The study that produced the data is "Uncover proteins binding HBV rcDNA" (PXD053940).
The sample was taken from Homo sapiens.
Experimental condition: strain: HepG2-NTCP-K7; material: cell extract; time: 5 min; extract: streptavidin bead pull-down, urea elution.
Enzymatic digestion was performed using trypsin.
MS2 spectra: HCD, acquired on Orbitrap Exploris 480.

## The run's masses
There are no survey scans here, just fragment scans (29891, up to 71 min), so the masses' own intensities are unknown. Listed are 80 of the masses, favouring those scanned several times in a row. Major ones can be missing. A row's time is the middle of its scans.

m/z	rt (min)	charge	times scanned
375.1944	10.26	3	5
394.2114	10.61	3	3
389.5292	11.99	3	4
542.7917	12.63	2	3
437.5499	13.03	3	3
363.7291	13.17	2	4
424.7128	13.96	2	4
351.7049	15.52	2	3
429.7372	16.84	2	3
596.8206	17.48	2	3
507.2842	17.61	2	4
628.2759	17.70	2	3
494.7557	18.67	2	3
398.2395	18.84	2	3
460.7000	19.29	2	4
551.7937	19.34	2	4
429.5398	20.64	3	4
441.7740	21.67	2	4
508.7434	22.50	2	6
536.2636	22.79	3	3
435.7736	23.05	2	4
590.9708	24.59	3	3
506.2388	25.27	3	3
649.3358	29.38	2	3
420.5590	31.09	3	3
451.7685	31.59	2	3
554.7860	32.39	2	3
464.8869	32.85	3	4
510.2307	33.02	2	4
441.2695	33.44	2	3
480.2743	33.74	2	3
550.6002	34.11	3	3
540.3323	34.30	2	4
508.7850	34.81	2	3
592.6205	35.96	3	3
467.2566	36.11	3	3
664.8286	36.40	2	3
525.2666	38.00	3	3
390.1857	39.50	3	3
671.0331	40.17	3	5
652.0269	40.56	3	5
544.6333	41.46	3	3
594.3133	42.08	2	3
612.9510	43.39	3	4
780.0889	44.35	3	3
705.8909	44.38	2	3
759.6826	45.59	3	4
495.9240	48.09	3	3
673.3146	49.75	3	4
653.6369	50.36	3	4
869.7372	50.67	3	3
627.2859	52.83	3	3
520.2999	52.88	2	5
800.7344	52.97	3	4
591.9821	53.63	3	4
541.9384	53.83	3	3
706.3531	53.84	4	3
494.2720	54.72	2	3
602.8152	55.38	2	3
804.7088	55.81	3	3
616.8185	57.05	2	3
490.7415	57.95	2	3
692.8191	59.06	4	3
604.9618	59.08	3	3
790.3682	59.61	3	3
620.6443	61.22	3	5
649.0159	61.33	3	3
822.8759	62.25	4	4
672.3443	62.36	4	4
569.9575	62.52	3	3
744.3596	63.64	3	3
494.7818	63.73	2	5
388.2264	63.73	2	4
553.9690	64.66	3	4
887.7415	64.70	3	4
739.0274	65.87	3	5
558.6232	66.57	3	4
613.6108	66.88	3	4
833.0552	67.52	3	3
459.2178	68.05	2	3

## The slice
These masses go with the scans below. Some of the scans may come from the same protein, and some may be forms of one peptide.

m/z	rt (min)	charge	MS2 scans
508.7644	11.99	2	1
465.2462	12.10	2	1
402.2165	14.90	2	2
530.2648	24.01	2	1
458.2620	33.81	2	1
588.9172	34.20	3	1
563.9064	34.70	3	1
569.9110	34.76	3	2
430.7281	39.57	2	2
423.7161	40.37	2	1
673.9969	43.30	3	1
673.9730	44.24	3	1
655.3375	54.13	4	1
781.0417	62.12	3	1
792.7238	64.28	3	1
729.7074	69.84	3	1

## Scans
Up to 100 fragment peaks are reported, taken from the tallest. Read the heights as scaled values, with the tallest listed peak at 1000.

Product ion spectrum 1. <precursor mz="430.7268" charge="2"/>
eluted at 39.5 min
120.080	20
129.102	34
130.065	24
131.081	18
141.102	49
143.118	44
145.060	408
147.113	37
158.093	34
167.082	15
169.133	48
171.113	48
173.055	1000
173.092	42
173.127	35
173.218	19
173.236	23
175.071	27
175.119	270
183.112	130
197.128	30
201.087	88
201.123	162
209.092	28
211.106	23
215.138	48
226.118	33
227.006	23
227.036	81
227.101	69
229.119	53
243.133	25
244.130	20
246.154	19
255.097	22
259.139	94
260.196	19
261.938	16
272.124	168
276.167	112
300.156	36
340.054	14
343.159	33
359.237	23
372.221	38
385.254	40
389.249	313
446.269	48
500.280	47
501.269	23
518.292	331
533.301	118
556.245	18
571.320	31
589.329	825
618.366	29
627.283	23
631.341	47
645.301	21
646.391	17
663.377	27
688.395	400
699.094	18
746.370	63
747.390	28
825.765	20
Assignments: 175.119 is y1 +R, 276.167 is y2 +T, 389.249 is y3 +L, 518.292 is y4 +E, 589.329 is y5 +A, 688.395 is y6 +V, 173.055 is b1 +(carb)-E, 272.124 is b2 +V, 343.159 is b3 +A, 158.093 is y1-NH3, 259.139 is y2-NH3, 372.221 is y3-NH3, 500.280 is y4-H2O, 501.269 is y4-NH3, 571.320 is y5-H2O, 145.060 is a1, 244.130 is a2, 143.118 is int(VA-CO), 171.113 is int(VA), 173.092 is int(AE-CO), 197.128 is int(LT-H2O), 201.087 is int(AE), 215.138 is int(LT), 243.133 is int(EL), 300.156 is int(VAE)
Call: (carb)-EVAELTR
Conf.: probable, 90%
Other possibilities: none close

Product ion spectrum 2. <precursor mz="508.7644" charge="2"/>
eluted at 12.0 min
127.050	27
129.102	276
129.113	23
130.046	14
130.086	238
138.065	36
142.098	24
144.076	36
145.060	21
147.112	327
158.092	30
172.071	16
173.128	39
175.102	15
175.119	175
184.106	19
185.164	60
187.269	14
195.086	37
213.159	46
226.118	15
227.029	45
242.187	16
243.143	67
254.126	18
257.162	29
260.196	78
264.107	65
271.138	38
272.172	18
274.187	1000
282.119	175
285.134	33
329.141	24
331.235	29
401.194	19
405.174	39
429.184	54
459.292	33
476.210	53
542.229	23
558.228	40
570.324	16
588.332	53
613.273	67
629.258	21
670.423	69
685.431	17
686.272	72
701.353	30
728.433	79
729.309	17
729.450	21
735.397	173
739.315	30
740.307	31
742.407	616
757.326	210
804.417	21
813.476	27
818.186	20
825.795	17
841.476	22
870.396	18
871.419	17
Assignments: 147.112 is y1 +K, 260.196 is y2 +I, 331.235 is y3 +A, 459.292 is y4 +Q, 588.332 is y5 +E, 735.397 is y6 +F, 145.060 is b2 +SG, 282.119 is b3 +H, 429.184 is b4 +F, 558.228 is b5 +E, 757.326 is b7 +QA, 129.102 is y1-H2O, 130.086 is y1-NH3, 242.187 is y2-H2O, 570.324 is y5-H2O, 127.050 is b2-H2O, 264.107 is b3-H2O, 739.315 is b7-H2O, 254.126 is a3, 401.194 is a4, 329.141 is int(EQA), 405.174 is int(FEQ), 476.210 is int(FEQA)
Call: SGHFEQAIK
Conf.: probable, 90%
Other possibilities: none close

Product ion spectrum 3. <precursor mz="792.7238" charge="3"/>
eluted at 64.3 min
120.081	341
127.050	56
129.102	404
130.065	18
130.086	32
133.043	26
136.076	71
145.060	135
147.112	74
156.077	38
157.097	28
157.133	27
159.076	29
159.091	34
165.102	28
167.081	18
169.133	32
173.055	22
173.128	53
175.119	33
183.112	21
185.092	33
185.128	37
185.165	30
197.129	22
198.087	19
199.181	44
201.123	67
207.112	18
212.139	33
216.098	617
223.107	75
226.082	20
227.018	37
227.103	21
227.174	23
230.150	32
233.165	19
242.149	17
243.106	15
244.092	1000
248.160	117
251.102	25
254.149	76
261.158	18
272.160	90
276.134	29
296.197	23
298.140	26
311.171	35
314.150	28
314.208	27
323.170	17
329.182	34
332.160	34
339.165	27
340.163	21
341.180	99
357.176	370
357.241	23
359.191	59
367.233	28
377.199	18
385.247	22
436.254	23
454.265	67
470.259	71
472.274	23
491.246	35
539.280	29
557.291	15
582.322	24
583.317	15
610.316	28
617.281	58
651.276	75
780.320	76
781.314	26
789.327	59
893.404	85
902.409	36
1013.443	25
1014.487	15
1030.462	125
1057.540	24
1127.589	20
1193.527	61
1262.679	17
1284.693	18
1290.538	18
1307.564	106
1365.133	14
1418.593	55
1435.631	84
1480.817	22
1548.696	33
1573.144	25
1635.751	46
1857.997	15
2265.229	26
Assignments: 147.112 is y1 +K, 248.160 is y2 +T, 377.199 is y3 +E, 491.246 is y4 +N, 651.276 is y5 +C(cam), 780.320 is y6 +E, 893.404 is y7 +L, 1030.462 is y8 +H, 1193.527 is y9 +Y, 1307.564 is y10 +N, 1435.631 is y11 +Q, 1548.696 is y12 +I, 1635.751 is y13 +S, 173.055 is b1 +(cam)-D, 244.092 is b2 +A, 357.176 is b3 +L, 470.259 is b4 +L, 557.291 is b5 +S, 129.102 is y1-H2O, 130.086 is y1-NH3, 230.150 is y2-H2O, 359.191 is y3-H2O, 1013.443 is y8-NH3, 1290.538 is y10-NH3, 1418.593 is y11-NH3, 226.082 is b2-H2O, 339.165 is b3-H2O, 539.280 is b5-H2O, 610.316 is b6-H2O, 145.060 is a1, 216.098 is a2, 329.182 is a3, 157.133 is int(AL-CO), 159.076 is int(SA), 173.128 is int(LS-CO), 183.112 is int(LS-H2O), 185.128 is int(AL), 199.181 is int(LL-CO), 201.123 is int(LS), 227.174 is int(LL), 242.149 is int(IQ), 243.106 is int(QN), 254.149 is int(LSA-H2O), 272.160 is int(LSA), 296.197 is int(LLS-H2O), 314.208 is int(LLS), 385.247 is int(ALLS), 133.043 is Imm-C(cam), 136.076 is Imm-Y
Call: (cam)-DALLSALSIQNYHLEC(cam)NETK
Conf.: probable, 90%
Other possibilities: none close

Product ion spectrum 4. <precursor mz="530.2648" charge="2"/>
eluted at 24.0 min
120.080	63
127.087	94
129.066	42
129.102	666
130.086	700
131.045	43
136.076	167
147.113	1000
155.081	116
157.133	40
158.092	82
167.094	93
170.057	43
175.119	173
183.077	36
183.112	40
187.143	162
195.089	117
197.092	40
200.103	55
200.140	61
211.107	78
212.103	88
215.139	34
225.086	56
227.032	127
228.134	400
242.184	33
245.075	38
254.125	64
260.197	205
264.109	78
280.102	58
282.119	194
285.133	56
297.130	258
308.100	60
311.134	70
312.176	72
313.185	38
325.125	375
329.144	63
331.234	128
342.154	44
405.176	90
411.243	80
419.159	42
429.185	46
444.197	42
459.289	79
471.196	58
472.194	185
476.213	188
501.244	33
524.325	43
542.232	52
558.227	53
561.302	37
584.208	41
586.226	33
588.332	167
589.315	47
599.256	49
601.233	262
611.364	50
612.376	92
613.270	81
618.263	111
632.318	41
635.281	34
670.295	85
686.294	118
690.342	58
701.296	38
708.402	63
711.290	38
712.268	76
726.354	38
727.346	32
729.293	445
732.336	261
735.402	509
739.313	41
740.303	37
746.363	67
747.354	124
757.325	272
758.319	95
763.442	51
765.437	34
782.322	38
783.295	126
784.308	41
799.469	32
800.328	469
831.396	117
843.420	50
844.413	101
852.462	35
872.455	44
Relative to scan 2, this peptide measures about 43.00 Da heavier. Shared peaks include scan 2's y1, y2, y3, y4, y5 and y6. Shifted by that mass: scan 2's b3 to 325.125, b4 to 472.194, b5 to 601.233, b7 to 800.328.
Assignments: 147.113 is y1 +K, 260.197 is y2 +I, 331.234 is y3 +A, 459.289 is y4 +Q, 588.332 is y5 +E, 735.402 is y6 +F, 872.455 is y7 +H, 131.045 is b1 +(carb)-S, 325.125 is b3 +GH, 472.194 is b4 +F, 601.233 is b5 +E, 729.293 is b6 +Q, 800.328 is b7 +A, 129.102 is y1-H2O, 130.086 is y1-NH3, 242.184 is y2-H2O, 170.057 is b2-H2O, 711.290 is b6-H2O, 712.268 is b6-NH3, 782.322 is b7-H2O, 783.295 is b7-NH3, 297.130 is a3, 444.197 is a4, 701.296 is a6, 195.089 is int(GH), 200.103 is int(QA), 285.133 is int(HF), 311.134 is int(EQA-H2O), 313.185 is int(QAI), 329.144 is int(EQA), 342.154 is int(GHF), 405.176 is int(FEQ), 471.196 is int(GHFE), 476.213 is int(FEQA), 542.232 is int(HFEQ), 120.080 is Imm-F
Call: (carb)-SGHFEQAIK
Conf.: probable, 90%
Other possibilities: none close

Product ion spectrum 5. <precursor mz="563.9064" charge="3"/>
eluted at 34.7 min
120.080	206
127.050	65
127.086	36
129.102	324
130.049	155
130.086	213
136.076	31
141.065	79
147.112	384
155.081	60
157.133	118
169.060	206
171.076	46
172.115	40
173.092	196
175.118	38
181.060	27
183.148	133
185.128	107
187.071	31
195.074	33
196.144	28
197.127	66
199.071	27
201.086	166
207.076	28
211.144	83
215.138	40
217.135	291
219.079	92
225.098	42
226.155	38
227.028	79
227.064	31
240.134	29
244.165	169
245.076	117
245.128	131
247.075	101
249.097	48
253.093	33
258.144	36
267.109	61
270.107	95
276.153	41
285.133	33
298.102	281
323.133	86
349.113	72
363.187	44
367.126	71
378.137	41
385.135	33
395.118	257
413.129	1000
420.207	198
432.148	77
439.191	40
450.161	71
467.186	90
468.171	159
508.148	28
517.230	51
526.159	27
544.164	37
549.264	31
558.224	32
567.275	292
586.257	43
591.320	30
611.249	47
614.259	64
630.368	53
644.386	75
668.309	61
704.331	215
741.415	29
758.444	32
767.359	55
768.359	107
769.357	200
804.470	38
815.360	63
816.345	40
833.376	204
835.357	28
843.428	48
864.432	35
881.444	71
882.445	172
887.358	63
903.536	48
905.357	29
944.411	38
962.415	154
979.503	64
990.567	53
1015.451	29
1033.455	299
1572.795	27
Assignments: 147.112 is y1 +K, 276.153 is y2 +E, 363.187 is y3 +S, 420.207 is y4 +G, 567.275 is y5 +F, 704.331 is y6 +H, 833.376 is y7 +E, 962.415 is y8 +E, 1033.455 is y9 +A, 517.230 is y9^2, 187.071 is b2 +EG, 413.129 is b4 +ED(-h2o), 544.164 is b5 +M, 129.102 is y1-H2O, 130.086 is y1-NH3, 258.144 is y2-H2O, 173.092 is y3-H2O^2, 549.264 is y5-H2O, 815.360 is y7-H2O, 816.345 is y7-NH3, 944.411 is y8-H2O, 1015.451 is y9-H2O, 169.060 is b2-H2O, 298.102 is b3-H2O, 395.118 is b4-H2O, 526.159 is b5-H2O, 385.135 is a4, 558.224 is parent-NH3^3, 157.133 is int(IA-CO), 185.128 is int(IA), 199.071 is int(ED(-h2o)-CO), 201.086 is int(AE), 217.135 is int(MI-CO), 227.064 is int(ED(-h2o)), 245.128 is int(MI), 249.097 is int(EH-H2O), 267.109 is int(EH), 285.133 is int(HF), 467.186 is int(AEEH), 120.080 is Imm-F
Call: EGED(-h2o)MIAEEHFGSEK
Conf.: uncertain, 55%
Other possibilities: EGE(-h2o)DMIAEEHFGSEK (outside chance, 30%)

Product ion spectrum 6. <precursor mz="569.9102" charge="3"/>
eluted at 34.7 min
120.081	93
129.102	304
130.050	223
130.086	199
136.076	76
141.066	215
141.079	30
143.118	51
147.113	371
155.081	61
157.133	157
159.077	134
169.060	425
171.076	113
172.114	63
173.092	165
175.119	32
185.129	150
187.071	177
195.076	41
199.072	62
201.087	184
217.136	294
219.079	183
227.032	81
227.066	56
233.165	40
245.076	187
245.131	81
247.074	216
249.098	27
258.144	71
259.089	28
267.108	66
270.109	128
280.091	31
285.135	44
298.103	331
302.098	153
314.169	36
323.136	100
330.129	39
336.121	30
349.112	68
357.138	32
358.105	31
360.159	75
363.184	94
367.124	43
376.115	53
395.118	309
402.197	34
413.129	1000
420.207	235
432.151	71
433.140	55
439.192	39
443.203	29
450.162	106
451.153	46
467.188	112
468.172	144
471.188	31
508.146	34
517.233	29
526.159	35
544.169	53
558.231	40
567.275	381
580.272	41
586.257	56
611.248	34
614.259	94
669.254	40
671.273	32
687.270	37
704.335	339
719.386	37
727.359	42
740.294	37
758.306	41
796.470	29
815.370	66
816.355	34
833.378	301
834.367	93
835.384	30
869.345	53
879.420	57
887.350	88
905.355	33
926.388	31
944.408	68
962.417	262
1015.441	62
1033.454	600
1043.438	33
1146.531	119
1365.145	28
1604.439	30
Assignments: 147.113 is y1 +K, 363.184 is y3 +SE, 420.207 is y4 +G, 567.275 is y5 +F, 704.335 is y6 +H, 833.378 is y7 +E, 962.417 is y8 +E, 1033.454 is y9 +A, 517.233 is y9^2, 1146.531 is y10 +I, 187.071 is b2 +EG, 129.102 is y1-H2O, 130.086 is y1-NH3, 258.144 is y2-H2O, 173.092 is y3-H2O^2, 402.197 is y4-H2O, 815.370 is y7-H2O, 816.355 is y7-NH3, 944.408 is y8-H2O, 1015.441 is y9-H2O, 169.060 is b2-H2O, 298.103 is b3-H2O, 413.129 is b4-H2O, 544.169 is b5-H2O, 159.077 is a2, 157.133 is int(IA-CO), 185.129 is int(IA), 201.087 is int(AE), 217.136 is int(MI-CO), 219.079 is int(DM-CO), 227.066 is int(ED-H2O), 245.076 is int(ED), 245.131 is int(MI), 247.074 is int(DM), 249.098 is int(EH-H2O), 259.089 is int(EE), 267.108 is int(EH), 285.135 is int(HF), 302.098 is int(GED), 314.169 is int(IAE), 330.129 is int(AEE), 358.105 is int(EDM-H2O), 360.159 is int(DMI), 376.115 is int(EDM), 433.140 is int(GEDM), 467.188 is int(AEEH), 120.081 is Imm-F
Call: EGEDMIAEEHFGSEK
Conf.: secure, 99%
Other possibilities: none close

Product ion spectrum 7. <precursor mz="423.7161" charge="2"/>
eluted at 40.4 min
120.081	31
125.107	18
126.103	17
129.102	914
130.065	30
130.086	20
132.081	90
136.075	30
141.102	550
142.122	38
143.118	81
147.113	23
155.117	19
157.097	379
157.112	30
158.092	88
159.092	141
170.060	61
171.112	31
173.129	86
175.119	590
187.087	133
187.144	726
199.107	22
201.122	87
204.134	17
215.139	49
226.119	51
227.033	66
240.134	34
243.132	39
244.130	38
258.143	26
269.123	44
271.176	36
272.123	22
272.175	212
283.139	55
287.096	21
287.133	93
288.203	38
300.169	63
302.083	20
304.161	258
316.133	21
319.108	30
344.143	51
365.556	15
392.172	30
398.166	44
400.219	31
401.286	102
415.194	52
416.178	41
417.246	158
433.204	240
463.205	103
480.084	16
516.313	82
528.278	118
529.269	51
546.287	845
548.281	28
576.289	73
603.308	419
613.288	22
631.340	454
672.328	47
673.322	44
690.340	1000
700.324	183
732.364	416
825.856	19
Assignments: 175.119 is y1 +R, 304.161 is y2 +E, 433.204 is y3 +E, 546.287 is y4 +I, 603.308 is y5 +G, 690.340 is y6 +S, 157.097 is b1 +(carb)-L, 244.130 is b2 +S, 158.092 is y1-NH3, 287.133 is y2-NH3, 415.194 is y3-H2O, 416.178 is y3-NH3, 528.278 is y4-H2O, 226.119 is b2-H2O, 283.139 is b3-H2O, 129.102 is a1, 143.118 is int(GI-CO), 171.112 is int(GI), 215.139 is int(IE-CO), 240.134 is int(SGI-H2O), 243.132 is int(IE), 258.143 is int(SGI)
Call: (carb)-LSGIEER
Conf.: probable, 90%
Other possibilities: none close

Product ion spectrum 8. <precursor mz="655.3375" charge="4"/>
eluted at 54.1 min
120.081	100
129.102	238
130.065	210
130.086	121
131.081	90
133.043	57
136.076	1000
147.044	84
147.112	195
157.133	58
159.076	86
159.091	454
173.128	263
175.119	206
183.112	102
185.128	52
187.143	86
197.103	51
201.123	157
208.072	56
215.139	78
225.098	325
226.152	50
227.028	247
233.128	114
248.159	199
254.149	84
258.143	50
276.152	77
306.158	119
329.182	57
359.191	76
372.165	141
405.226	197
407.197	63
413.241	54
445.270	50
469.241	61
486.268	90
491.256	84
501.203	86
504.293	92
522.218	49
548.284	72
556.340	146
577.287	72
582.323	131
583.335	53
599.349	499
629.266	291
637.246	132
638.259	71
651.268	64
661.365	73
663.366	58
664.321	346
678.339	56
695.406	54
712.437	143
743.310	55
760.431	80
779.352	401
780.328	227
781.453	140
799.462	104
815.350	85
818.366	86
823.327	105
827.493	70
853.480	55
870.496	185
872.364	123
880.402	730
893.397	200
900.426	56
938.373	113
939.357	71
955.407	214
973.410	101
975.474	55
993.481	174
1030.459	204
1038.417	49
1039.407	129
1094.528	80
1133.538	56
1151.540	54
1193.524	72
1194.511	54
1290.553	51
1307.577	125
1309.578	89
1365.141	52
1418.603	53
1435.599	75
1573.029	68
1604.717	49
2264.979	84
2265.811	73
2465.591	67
Against scan 3, this peptide measures about 242.17 Da heavier. Shared peaks include that scan's y1, y2, y5, y6, y7, y8, y9 and y10. Shifted by that mass: that scan's b2 to 486.268 (b4 here), b3 to 599.349 (b5 here), b4 to 712.437 (b6 here), b5 to 799.462 (b7 here).
Assignments: 147.112 is y1 +K, 248.159 is y2 +T, 651.268 is y5 +C(cam)NE, 780.328 is y6 +E, 893.397 is y7 +L, 1030.459 is y8 +H, 1193.524 is y9 +Y, 1307.577 is y10 +N, 1435.599 is y11 +Q, 818.366 is y13^2 +SI, 486.268 is b4, 599.349 is b5 +L, 712.437 is b6 +L, 799.462 is b7 +S, 870.496 is b8 +A, 129.102 is y1-H2O, 130.086 is y1-NH3, 359.191 is y3-H2O, 1290.553 is y10-NH3, 1418.603 is y11-NH3, 1151.540 is y20-NH3^2, 469.241 is b4-NH3, 582.323 is b5-NH3, 695.406 is b6-NH3, 781.453 is b7-H2O, 853.480 is b8-NH3, 329.182 is int(SIQ), 413.241 is int(DALL), 133.043 is Imm-C(cam), 136.076 is Imm-Y
Call: KK(carb)DALLSALSIQNYHLEC(cam)NETK
Conf.: uncertain, 50%
Other possibilities: K(carb)KDALLSALSIQNYHLEC(cam)NETK (outside chance, 35%); (carb)-KKDALLSALSIQNYHLEC(cam)NETK (outside chance, 5%)

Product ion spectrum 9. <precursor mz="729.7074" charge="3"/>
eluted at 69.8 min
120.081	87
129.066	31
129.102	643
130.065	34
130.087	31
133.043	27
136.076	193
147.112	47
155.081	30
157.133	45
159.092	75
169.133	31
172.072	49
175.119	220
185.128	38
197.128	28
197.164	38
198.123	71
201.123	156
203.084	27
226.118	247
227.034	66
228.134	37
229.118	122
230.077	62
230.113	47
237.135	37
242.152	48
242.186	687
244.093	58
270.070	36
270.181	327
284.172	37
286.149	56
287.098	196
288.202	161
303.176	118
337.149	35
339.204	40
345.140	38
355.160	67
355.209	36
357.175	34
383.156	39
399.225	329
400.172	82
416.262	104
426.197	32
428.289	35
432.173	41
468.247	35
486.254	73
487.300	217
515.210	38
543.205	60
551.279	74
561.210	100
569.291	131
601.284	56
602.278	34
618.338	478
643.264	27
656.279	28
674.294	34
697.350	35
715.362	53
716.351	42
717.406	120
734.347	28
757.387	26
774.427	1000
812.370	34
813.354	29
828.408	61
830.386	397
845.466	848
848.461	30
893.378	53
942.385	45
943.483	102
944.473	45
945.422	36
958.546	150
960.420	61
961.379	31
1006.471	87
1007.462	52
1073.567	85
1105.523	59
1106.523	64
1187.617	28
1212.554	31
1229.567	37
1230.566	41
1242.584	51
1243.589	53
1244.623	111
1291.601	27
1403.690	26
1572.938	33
Assignments: 175.119 is y1 +R, 303.176 is y2 +Q, 416.262 is y3 +L, 487.300 is y4 +A, 618.338 is y5 +M, 717.406 is y6 +V, 774.427 is y7 +G, 845.466 is y8 +A, 958.546 is y9 +L, 1073.567 is y10 +D, 1187.617 is y11 +N, 1244.623 is y12 +G, 270.181 is b2 +(cam)-VI, 399.225 is b3 +E, 486.254 is b4 +S, 715.362 is b6 +TQ, 830.386 is b7 +D, 943.483 is b8 +L, 1229.567 is b11 +GND, 286.149 is y2-NH3, 468.247 is b4-H2O, 569.291 is b5-H2O, 697.350 is b6-H2O, 812.370 is b7-H2O, 813.354 is b7-NH3, 129.102 is a1, 242.186 is a2, 129.066 is int(AG), 157.133 is int(LA-CO), 172.072 is int(GN), 185.128 is int(LA), 201.123 is int(DL-CO), 203.084 is int(MA), 228.134 is int(AGV), 229.118 is int(DL), 230.077 is int(ND), 230.113 is int(TQ), 242.152 is int(LQ), 244.093 is int(QD), 287.098 is int(GND), 345.140 is int(TQD), 357.175 is int(QDL), 432.173 is int(STQD), 1230.566 is b11 M+1
Call: (cam)-VIESTQDLGNDLAGVMALQR
Conf.: favoured, 70%
Other possibilities: none close

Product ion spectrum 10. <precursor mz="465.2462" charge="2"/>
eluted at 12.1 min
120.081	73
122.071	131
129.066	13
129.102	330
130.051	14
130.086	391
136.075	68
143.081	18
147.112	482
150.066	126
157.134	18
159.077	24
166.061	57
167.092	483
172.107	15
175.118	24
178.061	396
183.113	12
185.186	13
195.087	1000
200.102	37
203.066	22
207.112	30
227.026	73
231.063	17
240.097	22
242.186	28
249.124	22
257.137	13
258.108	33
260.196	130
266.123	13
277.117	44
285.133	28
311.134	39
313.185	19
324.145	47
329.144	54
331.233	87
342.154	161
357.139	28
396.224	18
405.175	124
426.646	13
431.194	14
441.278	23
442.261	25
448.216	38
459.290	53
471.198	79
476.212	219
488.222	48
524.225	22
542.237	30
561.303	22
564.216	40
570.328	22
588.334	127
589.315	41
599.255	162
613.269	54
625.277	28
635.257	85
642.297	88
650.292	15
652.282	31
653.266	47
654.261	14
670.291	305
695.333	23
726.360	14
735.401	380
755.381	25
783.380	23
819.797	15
Relative to scan 2, this peptide measures about 87.04 Da lighter. Recurring here: scan 2's y1, y2, y3, y4, y5 and y6. Shifted by that mass: scan 2's b3 to 195.087 (b2 here), b4 to 342.154 (b3 here), b5 to 471.198 (b4 here), b7 to 670.291 (b6 here).
Assignments: 147.112 is y1 +K, 260.196 is y2 +I, 331.233 is y3 +A, 459.290 is y4 +Q, 588.334 is y5 +E, 735.401 is y6 +F, 195.087 is b2 +GH, 342.154 is b3 +F, 471.198 is b4 +E, 599.255 is b5 +Q, 670.291 is b6 +A, 783.380 is b7 +I, 129.102 is y1-H2O, 130.086 is y1-NH3, 242.186 is y2-H2O, 441.278 is y4-H2O, 442.261 is y4-NH3, 570.328 is y5-H2O, 324.145 is b3-H2O, 652.282 is b6-H2O, 653.266 is b6-NH3, 167.092 is a2, 642.297 is a6, 755.381 is a7, 172.107 is int(QA-CO), 200.102 is int(QA), 240.097 is int(EQ-H2O), 249.124 is int(FE-CO), 257.137 is int(HF-CO), 258.108 is int(EQ), 277.117 is int(FE), 285.133 is int(HF), 311.134 is int(EQA-H2O), 313.185 is int(QAI), 329.144 is int(EQA), 405.175 is int(FEQ), 476.212 is int(FEQA), 542.237 is int(HFEQ), 120.081 is Imm-F
Call: GHFEQAIK
Conf.: secure, 99%
Other possibilities: none close

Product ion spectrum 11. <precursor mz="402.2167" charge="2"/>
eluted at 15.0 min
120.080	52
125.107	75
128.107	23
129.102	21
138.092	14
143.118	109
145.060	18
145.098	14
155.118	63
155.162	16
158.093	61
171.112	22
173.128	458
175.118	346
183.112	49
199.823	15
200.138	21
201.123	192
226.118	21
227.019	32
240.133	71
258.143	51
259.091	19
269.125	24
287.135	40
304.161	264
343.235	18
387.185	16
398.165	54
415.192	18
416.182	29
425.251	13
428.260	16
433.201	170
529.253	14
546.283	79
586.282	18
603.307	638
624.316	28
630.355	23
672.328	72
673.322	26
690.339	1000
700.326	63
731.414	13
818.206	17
Against scan 7, this peptide measures about 43.00 Da lighter. Shared peaks include that scan's y1, y2, y3, y4, y5 and y6.
Assignments: 175.118 is y1 +R, 304.161 is y2 +E, 433.201 is y3 +E, 546.283 is y4 +I, 603.307 is y5 +G, 690.339 is y6 +S, 201.123 is b2 +LS, 258.143 is b3 +G, 158.093 is y1-NH3, 287.135 is y2-NH3, 415.192 is y3-H2O, 586.282 is y5-NH3, 672.328 is y6-H2O, 183.112 is b2-H2O, 240.133 is b3-H2O, 173.128 is a2, 143.118 is int(GI-CO), 145.060 is int(SG), 171.112 is int(GI), 259.091 is int(EE), 387.185 is int(SGIE)
Call: LSGIEER
Conf.: secure, 99%
Other possibilities: none close

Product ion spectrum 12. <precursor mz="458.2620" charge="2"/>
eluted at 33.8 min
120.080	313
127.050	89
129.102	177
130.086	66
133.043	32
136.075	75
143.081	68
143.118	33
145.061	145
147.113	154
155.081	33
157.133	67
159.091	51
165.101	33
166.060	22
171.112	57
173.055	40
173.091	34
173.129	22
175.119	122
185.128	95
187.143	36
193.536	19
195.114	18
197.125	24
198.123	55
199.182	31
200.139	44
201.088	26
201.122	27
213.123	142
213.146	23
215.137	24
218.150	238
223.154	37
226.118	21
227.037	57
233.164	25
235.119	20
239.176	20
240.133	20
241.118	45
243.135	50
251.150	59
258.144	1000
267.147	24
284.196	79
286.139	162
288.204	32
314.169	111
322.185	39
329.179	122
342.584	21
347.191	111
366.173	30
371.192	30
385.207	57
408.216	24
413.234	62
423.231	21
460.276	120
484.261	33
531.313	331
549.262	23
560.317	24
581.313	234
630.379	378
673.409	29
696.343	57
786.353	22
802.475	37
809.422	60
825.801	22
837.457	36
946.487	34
Assignments: 147.113 is y1 +K, 218.150 is y2 +A, 347.191 is y3 +E, 460.276 is y4 +I, 531.313 is y5 +A, 630.379 is y6 +V, 173.055 is b1 +(cam)-D, 286.139 is b2 +L, 385.207 is b3 +V, 129.102 is y1-H2O, 130.086 is y1-NH3, 200.139 is y2-H2O, 201.122 is y2-NH3, 329.179 is y3-H2O, 145.061 is a1, 258.144 is a2, 143.118 is int(VA-CO), 157.133 is int(AI-CO), 171.112 is int(VA), 173.091 is int(EA-CO), 185.128 is int(AI), 201.088 is int(EA), 215.137 is int(IE-CO), 243.135 is int(IE), 284.196 is int(LVA), 314.169 is int(AIE)
Call: (cam)-DLVAIEAK
Conf.: probable, 90%
Other possibilities: none close

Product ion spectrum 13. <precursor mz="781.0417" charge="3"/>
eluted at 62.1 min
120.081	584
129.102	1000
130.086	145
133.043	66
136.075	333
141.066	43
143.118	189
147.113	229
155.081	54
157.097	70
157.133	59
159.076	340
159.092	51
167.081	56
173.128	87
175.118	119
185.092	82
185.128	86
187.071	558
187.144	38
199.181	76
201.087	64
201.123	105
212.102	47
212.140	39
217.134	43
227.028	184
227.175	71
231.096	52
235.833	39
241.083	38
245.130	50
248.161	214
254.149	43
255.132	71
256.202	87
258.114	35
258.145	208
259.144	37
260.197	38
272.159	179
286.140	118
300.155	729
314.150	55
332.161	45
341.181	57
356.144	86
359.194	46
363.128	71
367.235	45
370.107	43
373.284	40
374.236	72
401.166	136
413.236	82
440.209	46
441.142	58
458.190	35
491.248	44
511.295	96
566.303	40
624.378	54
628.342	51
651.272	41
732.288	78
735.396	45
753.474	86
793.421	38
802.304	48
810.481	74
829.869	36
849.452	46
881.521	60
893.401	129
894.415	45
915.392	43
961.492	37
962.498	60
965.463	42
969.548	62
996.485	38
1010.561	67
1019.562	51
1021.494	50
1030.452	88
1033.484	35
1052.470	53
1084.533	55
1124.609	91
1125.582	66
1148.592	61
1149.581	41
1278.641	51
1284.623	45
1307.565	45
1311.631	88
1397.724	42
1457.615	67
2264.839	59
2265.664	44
Assignments: no ion series assigned
Call: unidentified

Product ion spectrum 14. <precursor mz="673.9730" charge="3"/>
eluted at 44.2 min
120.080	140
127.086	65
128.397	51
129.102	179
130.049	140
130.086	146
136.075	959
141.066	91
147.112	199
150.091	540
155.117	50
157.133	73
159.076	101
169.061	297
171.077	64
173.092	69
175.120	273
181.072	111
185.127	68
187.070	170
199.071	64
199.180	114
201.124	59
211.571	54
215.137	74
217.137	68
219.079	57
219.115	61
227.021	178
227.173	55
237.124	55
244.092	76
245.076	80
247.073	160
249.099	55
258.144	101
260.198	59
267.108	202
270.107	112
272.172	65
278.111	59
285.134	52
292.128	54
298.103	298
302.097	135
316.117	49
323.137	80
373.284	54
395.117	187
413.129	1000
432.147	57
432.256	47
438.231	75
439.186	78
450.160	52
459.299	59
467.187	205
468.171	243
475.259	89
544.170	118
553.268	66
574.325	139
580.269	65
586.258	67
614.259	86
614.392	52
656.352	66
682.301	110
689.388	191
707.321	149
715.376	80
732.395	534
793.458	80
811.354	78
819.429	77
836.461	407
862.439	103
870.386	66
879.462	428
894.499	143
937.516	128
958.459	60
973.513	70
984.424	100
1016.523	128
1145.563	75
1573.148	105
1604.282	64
Against scan 6, the neutral mass is about 312.19 Da heavier. The peaks in common include that scan's b2. Shifted by that mass: scan 6's y1 to 459.299 (y3 here), y4 to 732.395 (y6 here), y5 to 879.462 (y7 here), y6 to 1016.523 (y8 here), y7 to 1145.563 (y9 here).
Assignments: 175.120 is y1 +R, 459.299 is y3 +K(carb)I, 732.395 is y6 +GSE, 879.462 is y7 +F, 1016.523 is y8 +H, 1145.563 is y9 +E, 187.070 is b2 +EG, 715.376 is y6-NH3, 862.439 is y7-NH3, 169.061 is b2-H2O, 298.103 is b3-H2O, 413.129 is b4-H2O, 544.170 is b5-H2O, 159.076 is a2, 292.128 is int(FGS), 302.097 is int(GED), 467.187 is int(AEEH), 120.080 is Imm-F
Call: EGEDMIAEEHFGSEK(carb)IR
Conf.: probable, 90%
Other possibilities: none close

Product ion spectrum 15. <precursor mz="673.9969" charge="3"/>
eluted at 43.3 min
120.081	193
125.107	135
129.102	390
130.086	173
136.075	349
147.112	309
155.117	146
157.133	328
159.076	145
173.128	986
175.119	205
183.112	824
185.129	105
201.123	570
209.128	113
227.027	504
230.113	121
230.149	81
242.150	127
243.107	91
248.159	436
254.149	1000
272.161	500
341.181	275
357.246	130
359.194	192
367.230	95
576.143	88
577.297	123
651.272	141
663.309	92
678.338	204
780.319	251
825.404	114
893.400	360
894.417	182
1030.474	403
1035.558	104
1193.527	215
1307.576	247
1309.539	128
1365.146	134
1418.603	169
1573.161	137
Compared with scan 3, this peptide measures about 356.18 Da lighter. Shared peaks include scan 3's y1, y2, y5, y6, y7, y8, y9 and y10.
Assignments: 147.112 is y1 +K, 248.159 is y2 +T, 651.272 is y5 +C(cam)NE, 780.319 is y6 +E, 893.400 is y7 +L, 1030.474 is y8 +H, 1193.527 is y9 +Y, 1307.576 is y10 +N, 201.123 is b2 +LS, 272.161 is b3 +A, 129.102 is y1-H2O, 130.086 is y1-NH3, 230.149 is y2-H2O, 359.194 is y3-H2O, 1418.603 is y11-NH3, 183.112 is b2-H2O, 254.149 is b3-H2O, 367.230 is b4-H2O, 173.128 is a2, 157.133 is int(AL-CO), 159.076 is int(SA), 185.129 is int(AL), 242.150 is int(IQ), 243.107 is int(QN), 136.075 is Imm-Y
Call: LSALSIQNYHLEC(cam)NETK
Conf.: secure, 99%
Other possibilities: none close

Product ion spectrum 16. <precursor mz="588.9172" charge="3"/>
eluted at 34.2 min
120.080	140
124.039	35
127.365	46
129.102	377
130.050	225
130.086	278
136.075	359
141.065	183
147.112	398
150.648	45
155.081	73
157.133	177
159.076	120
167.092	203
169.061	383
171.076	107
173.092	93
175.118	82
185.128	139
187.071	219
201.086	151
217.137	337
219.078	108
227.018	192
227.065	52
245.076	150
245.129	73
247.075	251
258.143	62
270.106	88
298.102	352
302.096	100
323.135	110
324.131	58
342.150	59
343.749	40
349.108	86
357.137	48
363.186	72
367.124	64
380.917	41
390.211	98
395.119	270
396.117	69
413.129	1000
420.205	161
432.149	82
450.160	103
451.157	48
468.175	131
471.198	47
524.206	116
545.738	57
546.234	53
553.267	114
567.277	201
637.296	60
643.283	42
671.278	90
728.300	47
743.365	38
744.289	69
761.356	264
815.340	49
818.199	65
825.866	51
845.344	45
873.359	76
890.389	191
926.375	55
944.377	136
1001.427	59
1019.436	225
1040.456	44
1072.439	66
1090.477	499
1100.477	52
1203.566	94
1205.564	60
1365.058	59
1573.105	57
Compared with scan 6, this peptide measures about 57.02 Da heavier. Recurring here: that scan's b2, y1, y3, y4 and y5. Moved by the same mass, divided by the ion's charge: that scan's y6 to 761.356, y7 to 890.389, y8 to 1019.436, y9 to 1090.477, y9^2 to 545.738.
Assignments: 147.112 is y1 +K, 363.186 is y3 +SE, 420.205 is y4 +G, 567.277 is y5 +F, 761.356 is y6 +H(cam), 890.389 is y7 +E, 1019.436 is y8 +E, 1090.477 is y9 +A, 545.738 is y9^2, 1203.566 is y10 +I, 187.071 is b2 +EG, 129.102 is y1-H2O, 130.086 is y1-NH3, 258.143 is y2-H2O, 173.092 is y3-H2O^2, 1001.427 is y8-H2O, 169.061 is b2-H2O, 298.102 is b3-H2O, 413.129 is b4-H2O, 159.076 is a2, 157.133 is int(IA-CO), 185.128 is int(IA), 201.086 is int(AE), 217.137 is int(MI-CO), 219.078 is int(DM-CO), 227.065 is int(ED-H2O), 245.076 is int(ED), 245.129 is int(MI), 247.075 is int(DM), 302.096 is int(GED), 324.131 is int(EH(cam)), 471.198 is int(EH(cam)F), 524.206 is int(AEEH(cam)), 120.080 is Imm-F
Call: EGEDMIAEEH(cam)FGSEK
Conf.: favoured, 75%
Other possibilities: none close

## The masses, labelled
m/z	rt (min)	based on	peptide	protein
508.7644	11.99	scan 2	SGHFEQAIK	SPTBN1
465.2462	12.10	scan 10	GHFEQAIK	SPTBN1
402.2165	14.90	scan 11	LSGIEER	SPTBN1
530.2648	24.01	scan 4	(carb)-SGHFEQAIK	SPTBN1
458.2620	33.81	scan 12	(cam)-DLVAIEAK	SPTBN1
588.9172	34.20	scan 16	EGEDMIAEEH(cam)FGSEK (uncertain)	SPTBN1, if the peptide is right
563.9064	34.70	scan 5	EGED(-h2o)MIAEEHFGSEK (site uncertain)	SPTBN1
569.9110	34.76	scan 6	EGEDMIAEEHFGSEK	SPTBN1
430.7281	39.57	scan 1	(carb)-EVAELTR	SPTBN1
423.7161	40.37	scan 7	(carb)-LSGIEER	SPTBN1
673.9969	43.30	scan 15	LSALSIQNYHLEC(cam)NETK	SPTBN1
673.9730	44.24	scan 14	EGEDMIAEEHFGSEK(carb)IR	SPTBN1
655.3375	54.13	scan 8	KK(carb)DALLSALSIQNYHLEC(cam)NETK (site uncertain)	SPTBN1
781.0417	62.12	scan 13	no label	-
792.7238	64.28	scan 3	(cam)-DALLSALSIQNYHLEC(cam)NETK	SPTBN1
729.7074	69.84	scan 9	(cam)-VIESTQDLGNDLAGVMALQR (uncertain)	SPTBN1, if the peptide is right

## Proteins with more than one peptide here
- Scans 1, 2, 3, 4, 5, 6, 7, 8, 10, 11, 12, 14 and 15: 10 peptides of Spectrin beta chain, non-erythrocytic 1 (SPTBN1, Q01082). These scans cover residues 691-716, 824-830, 833-839, 947-968 and 1004-1011 of its 2364 residues. Scans 9 and 16 may belong here too.